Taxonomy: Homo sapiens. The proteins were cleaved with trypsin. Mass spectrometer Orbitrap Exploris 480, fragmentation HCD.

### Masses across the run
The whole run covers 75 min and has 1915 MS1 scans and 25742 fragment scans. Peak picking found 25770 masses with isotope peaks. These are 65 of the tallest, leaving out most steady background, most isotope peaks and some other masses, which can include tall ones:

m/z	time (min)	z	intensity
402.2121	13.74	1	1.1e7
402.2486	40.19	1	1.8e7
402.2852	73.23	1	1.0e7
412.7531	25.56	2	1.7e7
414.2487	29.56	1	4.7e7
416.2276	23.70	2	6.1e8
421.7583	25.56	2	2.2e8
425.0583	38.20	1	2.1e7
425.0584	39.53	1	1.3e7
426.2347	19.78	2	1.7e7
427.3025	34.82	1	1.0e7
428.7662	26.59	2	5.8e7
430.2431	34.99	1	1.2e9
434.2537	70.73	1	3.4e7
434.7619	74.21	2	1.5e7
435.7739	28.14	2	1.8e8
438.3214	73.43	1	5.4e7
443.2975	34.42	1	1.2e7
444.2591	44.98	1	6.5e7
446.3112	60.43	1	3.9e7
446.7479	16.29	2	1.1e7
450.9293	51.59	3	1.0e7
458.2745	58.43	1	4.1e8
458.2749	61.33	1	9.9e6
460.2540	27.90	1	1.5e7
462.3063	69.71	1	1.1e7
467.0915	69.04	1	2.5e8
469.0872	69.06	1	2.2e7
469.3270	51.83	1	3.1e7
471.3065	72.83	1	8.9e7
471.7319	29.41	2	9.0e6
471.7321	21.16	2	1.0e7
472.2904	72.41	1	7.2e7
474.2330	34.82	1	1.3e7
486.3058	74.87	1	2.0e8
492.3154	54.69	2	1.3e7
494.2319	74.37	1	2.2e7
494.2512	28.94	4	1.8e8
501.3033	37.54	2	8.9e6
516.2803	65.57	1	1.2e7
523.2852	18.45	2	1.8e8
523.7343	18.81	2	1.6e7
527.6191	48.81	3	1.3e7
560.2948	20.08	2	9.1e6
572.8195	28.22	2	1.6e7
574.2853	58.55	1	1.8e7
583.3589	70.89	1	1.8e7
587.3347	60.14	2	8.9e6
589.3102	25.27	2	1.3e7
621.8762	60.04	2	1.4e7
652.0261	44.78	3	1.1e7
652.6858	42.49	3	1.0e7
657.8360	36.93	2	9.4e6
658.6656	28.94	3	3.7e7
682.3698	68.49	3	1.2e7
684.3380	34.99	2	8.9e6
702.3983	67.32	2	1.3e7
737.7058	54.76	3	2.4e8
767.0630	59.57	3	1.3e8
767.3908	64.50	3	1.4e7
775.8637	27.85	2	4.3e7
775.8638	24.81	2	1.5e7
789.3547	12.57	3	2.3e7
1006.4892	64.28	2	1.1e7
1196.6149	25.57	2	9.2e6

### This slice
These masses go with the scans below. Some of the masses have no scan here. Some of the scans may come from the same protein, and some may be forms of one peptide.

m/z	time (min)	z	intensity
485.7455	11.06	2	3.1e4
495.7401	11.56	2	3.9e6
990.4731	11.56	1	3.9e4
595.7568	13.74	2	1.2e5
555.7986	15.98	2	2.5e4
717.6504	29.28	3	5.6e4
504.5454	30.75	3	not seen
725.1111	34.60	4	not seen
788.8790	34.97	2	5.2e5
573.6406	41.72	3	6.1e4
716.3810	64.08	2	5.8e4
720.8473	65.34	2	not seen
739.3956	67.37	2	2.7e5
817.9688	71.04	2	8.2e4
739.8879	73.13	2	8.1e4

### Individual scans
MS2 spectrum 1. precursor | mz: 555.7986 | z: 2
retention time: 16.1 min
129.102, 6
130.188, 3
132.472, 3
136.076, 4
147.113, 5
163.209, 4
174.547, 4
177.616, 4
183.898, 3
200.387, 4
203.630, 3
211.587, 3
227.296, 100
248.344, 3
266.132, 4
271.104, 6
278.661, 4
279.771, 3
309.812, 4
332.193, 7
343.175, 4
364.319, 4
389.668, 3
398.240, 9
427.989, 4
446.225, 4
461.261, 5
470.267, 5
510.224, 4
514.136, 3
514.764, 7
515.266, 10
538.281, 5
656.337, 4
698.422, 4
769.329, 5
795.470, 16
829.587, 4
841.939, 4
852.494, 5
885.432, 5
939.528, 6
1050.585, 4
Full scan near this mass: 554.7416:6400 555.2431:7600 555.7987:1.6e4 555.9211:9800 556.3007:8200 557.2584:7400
Best hit: GNSGPPGIVGQK
Certainty: 99%
Matched peaks:
- y1 +K, 147.113
- y3 +GQ, 332.193
- y7, 698.422
- y8 +P, 795.470
- y8^2, 398.240
- y9 +G, 852.494
- y10 +S, 939.528
- y10^2, 470.267
- b6, 510.224
- y1-H2O, 129.102
- y10-H2O^2, 461.261

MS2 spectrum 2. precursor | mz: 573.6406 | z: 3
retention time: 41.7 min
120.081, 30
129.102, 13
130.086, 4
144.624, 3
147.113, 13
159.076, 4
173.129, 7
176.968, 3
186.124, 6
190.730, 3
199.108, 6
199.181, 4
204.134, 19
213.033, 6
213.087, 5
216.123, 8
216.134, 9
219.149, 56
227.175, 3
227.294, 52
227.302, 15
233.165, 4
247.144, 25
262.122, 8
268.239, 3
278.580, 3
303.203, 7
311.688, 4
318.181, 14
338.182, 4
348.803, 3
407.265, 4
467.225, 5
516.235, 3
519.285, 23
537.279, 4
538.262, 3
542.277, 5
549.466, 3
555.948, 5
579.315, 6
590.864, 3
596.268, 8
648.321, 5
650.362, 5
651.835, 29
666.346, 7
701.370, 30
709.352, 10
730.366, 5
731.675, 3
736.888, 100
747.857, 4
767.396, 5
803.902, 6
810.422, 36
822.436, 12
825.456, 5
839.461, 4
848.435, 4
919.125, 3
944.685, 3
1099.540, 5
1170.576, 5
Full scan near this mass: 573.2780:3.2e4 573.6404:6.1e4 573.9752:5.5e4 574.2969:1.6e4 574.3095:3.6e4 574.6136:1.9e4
Best hit: VFAVGVRNIDSEEVGK
Certainty: 99%
Matched peaks:
- y1 +K, 147.113
- y2 +G, 204.134
- y3 +V, 303.203
- y6 +SEE, 648.321
- y12^2, 651.835
- y13^2 +V, 701.370
- y14^2 +A, 736.888
- y15^2 +F, 810.422
- b2 +VF, 247.144
- b3 +A, 318.181
- y1-H2O, 129.102
- y1-NH3, 130.086
- y2-H2O, 186.124
- a2, 219.149
- immonium F, 120.081

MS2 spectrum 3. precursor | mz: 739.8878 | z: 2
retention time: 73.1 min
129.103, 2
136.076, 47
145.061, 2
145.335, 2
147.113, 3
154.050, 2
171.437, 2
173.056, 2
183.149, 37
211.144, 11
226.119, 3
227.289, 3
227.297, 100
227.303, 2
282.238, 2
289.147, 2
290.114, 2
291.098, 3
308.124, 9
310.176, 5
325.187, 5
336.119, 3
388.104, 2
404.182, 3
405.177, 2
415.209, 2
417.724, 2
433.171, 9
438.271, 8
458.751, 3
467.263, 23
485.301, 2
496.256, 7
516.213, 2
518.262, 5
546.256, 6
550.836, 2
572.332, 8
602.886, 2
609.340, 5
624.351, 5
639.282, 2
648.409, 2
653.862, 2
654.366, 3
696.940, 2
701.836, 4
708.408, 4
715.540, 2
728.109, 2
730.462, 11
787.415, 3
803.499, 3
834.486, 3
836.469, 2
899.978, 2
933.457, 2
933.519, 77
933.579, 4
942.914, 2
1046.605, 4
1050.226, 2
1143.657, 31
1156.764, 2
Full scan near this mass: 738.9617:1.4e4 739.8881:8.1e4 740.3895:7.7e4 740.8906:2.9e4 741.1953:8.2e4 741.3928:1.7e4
Best hit: N[+0.9840]GYPIPQVIWYK
Certainty: 98%
Matched peaks:
- y1 +K, 147.113
- y2 +Y, 310.176
- y3 +W, 496.256
- y4 +I, 609.340
- y5 +V, 708.408
- y6 +Q, 836.469
- y7 +P, 933.519
- y7^2, 467.263
- y8 +I, 1046.605
- y9 +P, 1143.657
- y9^2, 572.332
- y10^2 +Y, 653.862
- b2 +N[+0.9840]G, 173.056
- b3 +Y, 336.119
- b4 +P, 433.171
- b5 +I, 546.256
- y1-H2O, 129.103
- y7-NH3^2, 458.751
- a2, 145.061
- a3, 308.124
- a4, 405.177
- a5, 518.262
- internal PI-CO, 183.149
- internal PI, 211.144
- internal PQ, 226.119
- internal PQV, 325.187
- internal IPQV, 438.271
- internal PQVIW, 624.351
- internal PIPQVI, 648.409
- internal PQVIWY, 787.415
- immonium Y, 136.076
- y10^2 iso1, 654.366

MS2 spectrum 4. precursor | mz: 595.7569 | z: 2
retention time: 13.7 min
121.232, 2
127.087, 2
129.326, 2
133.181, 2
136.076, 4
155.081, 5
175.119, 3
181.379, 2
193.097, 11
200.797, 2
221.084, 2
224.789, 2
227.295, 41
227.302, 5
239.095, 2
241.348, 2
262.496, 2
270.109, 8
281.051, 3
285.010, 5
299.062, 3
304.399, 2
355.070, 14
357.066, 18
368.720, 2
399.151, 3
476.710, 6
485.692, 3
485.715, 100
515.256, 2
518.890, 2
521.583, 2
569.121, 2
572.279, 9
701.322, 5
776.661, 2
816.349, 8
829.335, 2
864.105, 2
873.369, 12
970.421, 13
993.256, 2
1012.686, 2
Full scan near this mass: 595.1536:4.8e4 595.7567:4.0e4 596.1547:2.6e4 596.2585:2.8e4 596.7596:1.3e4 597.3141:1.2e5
Best hit: GYPGDEGGPGER
Certainty: 99%
Matched peaks:
- y1 +R, 175.119
- y5, 515.256
- y6 +G, 572.279
- y7 +E, 701.322
- y8 +D, 816.349
- y9 +G, 873.369
- y10 +P, 970.421
- y10^2, 485.715
- y10-H2O^2, 476.710
- a2, 193.097
- internal PG-CO, 127.087
- internal PG, 155.081
- internal PGD, 270.109
- internal PGDE, 399.151
- immonium Y, 136.076

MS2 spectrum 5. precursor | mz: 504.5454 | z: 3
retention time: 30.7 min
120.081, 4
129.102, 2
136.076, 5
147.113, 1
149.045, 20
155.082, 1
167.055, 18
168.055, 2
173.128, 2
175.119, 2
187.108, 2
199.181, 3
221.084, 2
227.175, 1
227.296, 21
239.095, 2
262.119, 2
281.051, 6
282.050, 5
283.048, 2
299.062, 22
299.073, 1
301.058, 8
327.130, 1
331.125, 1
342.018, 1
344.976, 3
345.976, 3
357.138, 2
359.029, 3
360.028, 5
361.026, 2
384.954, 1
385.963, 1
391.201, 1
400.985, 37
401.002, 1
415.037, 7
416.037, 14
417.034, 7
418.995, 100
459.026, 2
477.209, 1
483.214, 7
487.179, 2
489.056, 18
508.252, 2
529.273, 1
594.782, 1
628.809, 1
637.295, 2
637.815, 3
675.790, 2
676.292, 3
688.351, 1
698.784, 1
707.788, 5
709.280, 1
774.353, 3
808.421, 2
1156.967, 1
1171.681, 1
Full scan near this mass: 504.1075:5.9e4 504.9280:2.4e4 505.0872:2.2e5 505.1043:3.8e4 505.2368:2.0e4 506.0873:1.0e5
Best hit: PGGDTYM[+15.9949]HEGFER
Certainty: 90%
Matched peaks:
- y1 +R, 175.119
- y4 +GFE, 508.252
- y5 +E, 637.295
- y6 +H, 774.353
- y12^2, 707.788
- b2 +PG, 155.082
- b4 +GD, 327.130
- y12-CH4SO^2, 675.790
- y12-H2O^2, 698.784
- prec-CH4SO^3, 483.214
- immonium F, 120.081
- immonium Y, 136.076

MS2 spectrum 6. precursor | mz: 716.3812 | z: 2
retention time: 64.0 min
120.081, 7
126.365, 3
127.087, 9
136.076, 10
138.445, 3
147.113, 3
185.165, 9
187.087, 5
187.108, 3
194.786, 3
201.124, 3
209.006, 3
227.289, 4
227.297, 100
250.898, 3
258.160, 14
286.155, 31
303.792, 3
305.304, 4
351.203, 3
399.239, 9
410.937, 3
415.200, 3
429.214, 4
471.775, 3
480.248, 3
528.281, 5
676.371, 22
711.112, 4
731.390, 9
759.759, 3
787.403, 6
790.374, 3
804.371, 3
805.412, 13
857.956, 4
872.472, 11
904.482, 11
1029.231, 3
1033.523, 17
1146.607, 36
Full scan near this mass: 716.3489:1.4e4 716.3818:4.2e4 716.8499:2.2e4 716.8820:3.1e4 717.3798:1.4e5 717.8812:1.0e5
Best hit: VWLEVEPVGM[+31.9898]LK
Certainty: 90%
Matched peaks:
- y1 +K, 147.113
- y4 +GM[+31.9898]L, 480.248
- y6 +PV, 676.371
- y7 +E, 805.412
- y8 +V, 904.482
- y9 +E, 1033.523
- y10 +L, 1146.607
- b2 +VW, 286.155
- b3 +L, 399.239
- b4 +E, 528.281
- y7-H2O, 787.403
- a2, 258.160
- internal WLE, 429.214

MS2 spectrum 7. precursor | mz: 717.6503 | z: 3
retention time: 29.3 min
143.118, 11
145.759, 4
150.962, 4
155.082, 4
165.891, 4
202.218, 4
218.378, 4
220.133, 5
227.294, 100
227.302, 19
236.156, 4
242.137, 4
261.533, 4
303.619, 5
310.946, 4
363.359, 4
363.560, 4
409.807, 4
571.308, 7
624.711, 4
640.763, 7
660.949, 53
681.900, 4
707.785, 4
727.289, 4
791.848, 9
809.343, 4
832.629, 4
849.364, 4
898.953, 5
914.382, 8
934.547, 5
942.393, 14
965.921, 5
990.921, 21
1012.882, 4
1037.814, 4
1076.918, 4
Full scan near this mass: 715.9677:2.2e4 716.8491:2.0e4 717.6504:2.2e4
Best hit: GIPGEDGYRGYP[+15.9949]GDEGGPGER
Certainty: 20%
Could also be: GIPGEDGYRGYPGDEGGP[+15.9949]GER (15%); none of these (65%)
The doubt is over which residue is modified.
Matched peaks (first sequence):
- y15^2, 791.848
- y16^2 +D, 849.364
- y18^2 +GE, 942.393
- y19^2 +P, 990.921
- y19^3, 660.949
- a2, 143.118

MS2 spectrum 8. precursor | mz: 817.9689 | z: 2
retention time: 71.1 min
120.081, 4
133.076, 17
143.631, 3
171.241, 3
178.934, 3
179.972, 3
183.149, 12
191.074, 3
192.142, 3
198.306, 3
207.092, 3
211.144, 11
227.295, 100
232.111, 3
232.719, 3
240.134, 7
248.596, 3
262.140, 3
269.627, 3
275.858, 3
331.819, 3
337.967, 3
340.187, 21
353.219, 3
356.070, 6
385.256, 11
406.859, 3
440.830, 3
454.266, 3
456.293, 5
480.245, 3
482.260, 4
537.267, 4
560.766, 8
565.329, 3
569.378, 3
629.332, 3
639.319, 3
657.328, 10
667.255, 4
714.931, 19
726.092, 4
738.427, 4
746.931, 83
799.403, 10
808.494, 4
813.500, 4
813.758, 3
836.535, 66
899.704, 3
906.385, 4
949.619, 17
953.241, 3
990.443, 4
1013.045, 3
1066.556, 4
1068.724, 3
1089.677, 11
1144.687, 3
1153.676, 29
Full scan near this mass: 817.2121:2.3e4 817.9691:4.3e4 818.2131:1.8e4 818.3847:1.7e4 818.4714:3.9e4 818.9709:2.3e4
Best hit: AAPLQ[+0.9840]GM[+15.9949]LPGLLAPLR
Certainty: 99%
Matched peaks:
- y3 +PLR, 385.256
- y4 +A, 456.293
- y5 +L, 569.378
- y8 +PGL, 836.535
- y9 +L, 949.619
- y11 +GM[+15.9949], 1153.676
- y14^2 +PLQ[+0.9840], 746.931
- b3 +AAP, 240.134
- b4 +L, 353.219
- b5 +Q[+0.9840], 482.260
- b8 +GM[+15.9949]L, 799.403
- b11 +PGL, 1066.556
- y11-CH4SO, 1089.677
- y14-CH4SO^2, 714.931
- a5, 454.266
- internal PL-CO, 183.149
- internal PL, 211.144
- internal PLQ[+0.9840], 340.187
- internal PLQ[+0.9840]GM[+15.9949]L, 657.328

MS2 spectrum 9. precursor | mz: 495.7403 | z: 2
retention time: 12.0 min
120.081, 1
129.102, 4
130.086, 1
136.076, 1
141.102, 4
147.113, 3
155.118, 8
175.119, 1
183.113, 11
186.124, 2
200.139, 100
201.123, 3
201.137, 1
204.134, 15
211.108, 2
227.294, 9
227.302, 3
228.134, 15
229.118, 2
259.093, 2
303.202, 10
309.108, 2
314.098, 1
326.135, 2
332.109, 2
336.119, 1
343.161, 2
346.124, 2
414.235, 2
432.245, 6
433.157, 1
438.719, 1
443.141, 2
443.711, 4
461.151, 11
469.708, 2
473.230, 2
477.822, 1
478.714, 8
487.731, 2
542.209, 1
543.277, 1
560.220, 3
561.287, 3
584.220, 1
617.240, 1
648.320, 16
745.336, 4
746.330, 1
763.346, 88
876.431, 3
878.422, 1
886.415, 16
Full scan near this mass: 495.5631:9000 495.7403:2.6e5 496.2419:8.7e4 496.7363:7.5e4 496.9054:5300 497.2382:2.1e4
Relative to scan 2, the neutral mass is about 728.43 Da lighter. Shared peaks include that scan's y1, y2, y3 and y6.
Best hit: NIDSEEVGK
Certainty: 99%
Matched peaks:
- y1 +K, 147.113
- y2 +G, 204.134
- y3 +V, 303.202
- y4 +E, 432.245
- y5 +E, 561.287
- y6 +S, 648.320
- y7 +D, 763.346
- y8 +I, 876.431
- y8^2, 438.719
- b2 +NI, 228.134
- b3 +D, 343.161
- y1-H2O, 129.102
- y1-NH3, 130.086
- y2-H2O, 186.124
- y4-H2O, 414.235
- y5-H2O, 543.277
- y7-H2O, 745.336
- b2-NH3, 211.108
- b3-NH3, 326.135
- b5-NH3, 542.209
- a2, 200.139
- internal ID-CO, 201.123
- internal ID, 229.118
- internal EE, 259.093
- internal DSE-H2O, 314.098
- internal DSE, 332.109
- internal SEE, 346.124
- internal DSEE, 461.151

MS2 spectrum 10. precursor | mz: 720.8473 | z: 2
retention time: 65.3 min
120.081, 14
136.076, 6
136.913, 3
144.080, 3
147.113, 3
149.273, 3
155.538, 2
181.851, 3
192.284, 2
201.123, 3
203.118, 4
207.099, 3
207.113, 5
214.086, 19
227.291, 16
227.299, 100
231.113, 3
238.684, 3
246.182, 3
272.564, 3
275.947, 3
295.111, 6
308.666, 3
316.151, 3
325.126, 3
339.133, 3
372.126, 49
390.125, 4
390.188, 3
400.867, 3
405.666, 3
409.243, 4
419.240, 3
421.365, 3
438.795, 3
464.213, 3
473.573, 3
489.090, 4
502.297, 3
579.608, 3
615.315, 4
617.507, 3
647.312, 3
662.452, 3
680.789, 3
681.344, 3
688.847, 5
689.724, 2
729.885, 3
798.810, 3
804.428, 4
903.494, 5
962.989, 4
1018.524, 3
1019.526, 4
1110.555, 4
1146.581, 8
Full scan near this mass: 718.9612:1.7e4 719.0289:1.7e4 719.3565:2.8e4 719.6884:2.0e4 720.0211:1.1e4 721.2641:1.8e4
Best hit: FM[+15.9949]QDVFTFYVK
Certainty: 99%
Matched peaks:
- y1 +K, 147.113
- y2 +V, 246.182
- y3 +Y, 409.243
- y6 +FTF, 804.428
- y7 +V, 903.494
- y8 +D, 1018.524
- y9 +Q, 1146.581
- y10^2 +M[+15.9949], 647.312
- b2 +FM[+15.9949], 295.111
- y10-CH4SO^2, 615.315
- b2-CH4SO, 231.113
- prec-CH4SO^2, 688.847
- immonium F, 120.081
- immonium Y, 136.076
- y8 iso1, 1019.526

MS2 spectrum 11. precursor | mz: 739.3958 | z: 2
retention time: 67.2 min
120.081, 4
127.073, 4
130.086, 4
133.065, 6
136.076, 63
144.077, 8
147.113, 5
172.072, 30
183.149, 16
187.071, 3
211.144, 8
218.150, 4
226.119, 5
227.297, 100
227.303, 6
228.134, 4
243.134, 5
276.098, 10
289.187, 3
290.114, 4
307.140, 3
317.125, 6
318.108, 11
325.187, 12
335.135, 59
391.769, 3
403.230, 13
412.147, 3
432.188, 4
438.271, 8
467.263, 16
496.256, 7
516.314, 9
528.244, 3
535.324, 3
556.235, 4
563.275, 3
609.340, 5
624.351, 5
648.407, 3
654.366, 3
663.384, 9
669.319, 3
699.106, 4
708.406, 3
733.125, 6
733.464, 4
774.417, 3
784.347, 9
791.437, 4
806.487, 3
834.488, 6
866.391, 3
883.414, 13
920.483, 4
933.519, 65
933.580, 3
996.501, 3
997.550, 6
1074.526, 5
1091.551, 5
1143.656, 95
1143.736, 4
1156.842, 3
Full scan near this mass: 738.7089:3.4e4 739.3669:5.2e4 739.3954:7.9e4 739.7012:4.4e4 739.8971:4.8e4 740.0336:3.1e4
Against scan 3, the neutral mass is about 0.98 Da lighter. The peaks in common include scan 3's y1, y3, y4, y5, y7, y7^2 and y9. Moved by the same mass: that scan's b2 to 172.072, b3 to 335.135, b4 to 432.188.
Best hit: NGYPIPQVIWYK
Certainty: 99%
Matched peaks:
- y1 +K, 147.113
- y3 +WY, 496.256
- y4 +I, 609.340
- y5 +V, 708.406
- y7 +PQ, 933.519
- y7^2, 467.263
- y9 +PI, 1143.656
- b2 +NG, 172.072
- b3 +Y, 335.135
- b4 +P, 432.188
- y1-NH3, 130.086
- b3-H2O, 317.125
- b3-NH3, 318.108
- b5-NH3, 528.244
- a2, 144.077
- a3, 307.140
- internal PI-CO, 183.149
- internal PI, 211.144
- internal PQ, 226.119
- internal QV, 228.134
- internal PQV, 325.187
- internal IPQV, 438.271
- internal PIPQV, 535.324
- internal PQVIW, 624.351
- internal PIPQVI, 648.407
- immonium Y, 136.076

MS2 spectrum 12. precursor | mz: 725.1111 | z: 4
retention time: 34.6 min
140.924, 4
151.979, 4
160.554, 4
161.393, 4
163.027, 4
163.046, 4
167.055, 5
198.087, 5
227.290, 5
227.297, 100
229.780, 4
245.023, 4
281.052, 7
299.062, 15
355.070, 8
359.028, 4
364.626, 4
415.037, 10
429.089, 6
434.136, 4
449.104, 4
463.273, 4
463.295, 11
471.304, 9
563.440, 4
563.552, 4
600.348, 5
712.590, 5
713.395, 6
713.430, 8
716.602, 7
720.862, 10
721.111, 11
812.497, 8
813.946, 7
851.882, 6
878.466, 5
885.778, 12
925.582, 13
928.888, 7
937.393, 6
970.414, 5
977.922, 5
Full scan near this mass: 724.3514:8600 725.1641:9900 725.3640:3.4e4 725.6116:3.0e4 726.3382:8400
Best hit: QNPSTREAEEETTNDNGVLVLEPARK
Certainty: 90%
Matched peaks:
- y4, 471.304
- y5 +E, 600.348
- y6 +L, 713.430
- y7 +V, 812.497
- y8 +L, 925.582
- y8^2, 463.295
- y15^2, 813.946
- y16^2 +E, 878.466
- y24^3, 885.778
- b17^2, 937.393
- b17-NH3^2, 928.888
- b18-H2O^2, 977.922
- prec-NH3^4, 720.862
- prec-NH3^4 iso1, 721.111

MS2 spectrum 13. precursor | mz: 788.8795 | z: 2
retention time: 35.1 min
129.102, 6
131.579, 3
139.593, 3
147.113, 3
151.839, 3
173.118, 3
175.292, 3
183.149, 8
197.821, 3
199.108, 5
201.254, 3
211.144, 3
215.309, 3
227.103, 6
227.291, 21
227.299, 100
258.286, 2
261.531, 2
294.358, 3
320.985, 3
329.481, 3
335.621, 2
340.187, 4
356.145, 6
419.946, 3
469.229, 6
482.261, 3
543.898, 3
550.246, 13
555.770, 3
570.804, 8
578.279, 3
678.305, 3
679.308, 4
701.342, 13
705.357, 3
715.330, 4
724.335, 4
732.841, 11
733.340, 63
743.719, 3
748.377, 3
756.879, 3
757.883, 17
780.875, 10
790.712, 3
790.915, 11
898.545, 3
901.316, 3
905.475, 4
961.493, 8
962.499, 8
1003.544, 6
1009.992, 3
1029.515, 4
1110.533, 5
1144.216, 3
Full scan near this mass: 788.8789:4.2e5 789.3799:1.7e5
Best hit: LPEEM[+15.9949]GLLQGSSGDK
Certainty: 90%
Matched peaks:
- y1 +K, 147.113
- y6, 550.246
- y7 +Q, 678.305
- y10 +GLL, 961.493
- b2 +LP, 211.144
- b3 +E, 340.187
- b4 +E, 469.229
- y1-H2O, 129.102
- a2, 183.149
- prec-CH4SO^2, 756.879
- y10 iso1, 962.499

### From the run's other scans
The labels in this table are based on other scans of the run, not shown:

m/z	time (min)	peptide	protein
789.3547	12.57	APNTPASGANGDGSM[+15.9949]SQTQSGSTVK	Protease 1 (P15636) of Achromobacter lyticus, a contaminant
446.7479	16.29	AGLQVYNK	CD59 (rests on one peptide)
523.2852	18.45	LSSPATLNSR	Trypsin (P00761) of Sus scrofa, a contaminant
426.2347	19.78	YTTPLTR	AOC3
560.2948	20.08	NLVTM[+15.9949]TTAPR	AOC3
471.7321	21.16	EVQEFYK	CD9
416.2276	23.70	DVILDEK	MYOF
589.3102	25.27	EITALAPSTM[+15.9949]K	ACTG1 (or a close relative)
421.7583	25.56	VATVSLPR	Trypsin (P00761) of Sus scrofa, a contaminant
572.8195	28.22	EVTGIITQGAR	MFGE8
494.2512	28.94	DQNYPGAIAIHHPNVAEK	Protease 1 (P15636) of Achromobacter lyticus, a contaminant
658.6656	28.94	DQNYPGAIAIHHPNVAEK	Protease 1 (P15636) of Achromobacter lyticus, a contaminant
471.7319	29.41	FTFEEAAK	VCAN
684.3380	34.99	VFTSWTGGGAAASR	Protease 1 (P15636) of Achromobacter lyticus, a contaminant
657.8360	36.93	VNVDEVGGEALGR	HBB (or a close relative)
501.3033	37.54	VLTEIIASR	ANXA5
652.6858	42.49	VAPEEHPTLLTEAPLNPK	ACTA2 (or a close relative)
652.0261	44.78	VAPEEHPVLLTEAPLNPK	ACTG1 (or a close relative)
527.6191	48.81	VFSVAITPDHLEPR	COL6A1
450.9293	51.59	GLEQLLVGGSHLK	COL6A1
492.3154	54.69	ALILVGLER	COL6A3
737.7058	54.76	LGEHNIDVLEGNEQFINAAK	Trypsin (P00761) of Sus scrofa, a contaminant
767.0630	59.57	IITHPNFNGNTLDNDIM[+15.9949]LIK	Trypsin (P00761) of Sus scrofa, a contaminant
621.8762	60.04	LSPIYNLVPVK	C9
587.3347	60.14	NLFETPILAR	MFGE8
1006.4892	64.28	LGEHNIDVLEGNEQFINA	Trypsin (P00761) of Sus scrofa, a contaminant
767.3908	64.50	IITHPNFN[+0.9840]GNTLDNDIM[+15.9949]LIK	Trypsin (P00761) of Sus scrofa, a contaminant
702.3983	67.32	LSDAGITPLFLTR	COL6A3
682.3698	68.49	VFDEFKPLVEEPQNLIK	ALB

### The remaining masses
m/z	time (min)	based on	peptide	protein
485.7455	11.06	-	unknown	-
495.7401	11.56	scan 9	NIDSEEVGK	COL6A3
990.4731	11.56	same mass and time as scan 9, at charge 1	NIDSEEVGK	COL6A3
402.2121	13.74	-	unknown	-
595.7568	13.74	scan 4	GYPGDEGGPGER	COL6A3
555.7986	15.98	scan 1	GNSGPPGIVGQK	COL6A3
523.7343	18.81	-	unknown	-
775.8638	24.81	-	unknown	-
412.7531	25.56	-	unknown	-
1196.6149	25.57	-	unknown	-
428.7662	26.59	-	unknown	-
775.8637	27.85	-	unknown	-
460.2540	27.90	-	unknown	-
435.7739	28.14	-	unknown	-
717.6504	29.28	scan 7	GIPGEDGYRGYP[+15.9949]GDEGGPGER (only a guess)	COL6A3, if the peptide is right
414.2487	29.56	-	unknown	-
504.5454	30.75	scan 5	PGGDTYM[+15.9949]HEGFER	ANTXR1
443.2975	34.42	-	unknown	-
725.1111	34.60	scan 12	QNPSTREAEEETTNDNGVLVLEPARK	MCAM
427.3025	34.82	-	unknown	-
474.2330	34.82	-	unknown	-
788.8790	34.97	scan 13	LPEEM[+15.9949]GLLQGSSGDK	MCAM
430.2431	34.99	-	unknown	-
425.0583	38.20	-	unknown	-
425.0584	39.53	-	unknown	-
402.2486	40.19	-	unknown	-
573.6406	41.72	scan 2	VFAVGVRNIDSEEVGK	COL6A3
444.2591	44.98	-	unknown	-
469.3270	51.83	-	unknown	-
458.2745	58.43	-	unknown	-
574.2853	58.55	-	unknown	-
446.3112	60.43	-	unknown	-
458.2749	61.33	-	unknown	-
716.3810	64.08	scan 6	VWLEVEPVGM[+31.9898]LK	MCAM
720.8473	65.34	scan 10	FM[+15.9949]QDVFTFYVK	PCDH7
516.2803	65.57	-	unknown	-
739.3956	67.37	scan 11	NGYPIPQVIWYK	MCAM
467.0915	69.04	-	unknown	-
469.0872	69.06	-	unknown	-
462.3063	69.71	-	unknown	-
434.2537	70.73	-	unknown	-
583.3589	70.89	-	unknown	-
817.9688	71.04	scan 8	AAPLQ[+0.9840]GM[+15.9949]LPGLLAPLR	COL6A3
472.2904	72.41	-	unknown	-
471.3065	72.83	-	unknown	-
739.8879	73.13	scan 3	N[+0.9840]GYPIPQVIWYK	MCAM
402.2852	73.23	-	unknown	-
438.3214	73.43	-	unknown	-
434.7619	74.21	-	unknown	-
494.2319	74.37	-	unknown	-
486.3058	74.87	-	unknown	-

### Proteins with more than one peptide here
- Scans 1, 2, 4, 8 and 9: 5 peptides of Collagen alpha-3(VI) chain (COL6A3, P12111). These scans cover residues 610-625, 1773-1788, 2062-2073 and 2344-2355 of its 3177 residues. Scan 7 may belong here too.
- Scans 3, 6, 11, 12 and 13: 4 peptides of Cell surface glycoprotein MUC18 (MCAM, P43121). These scans cover residues 165-176, 252-263, 287-312 and 617-631 of its 646 residues.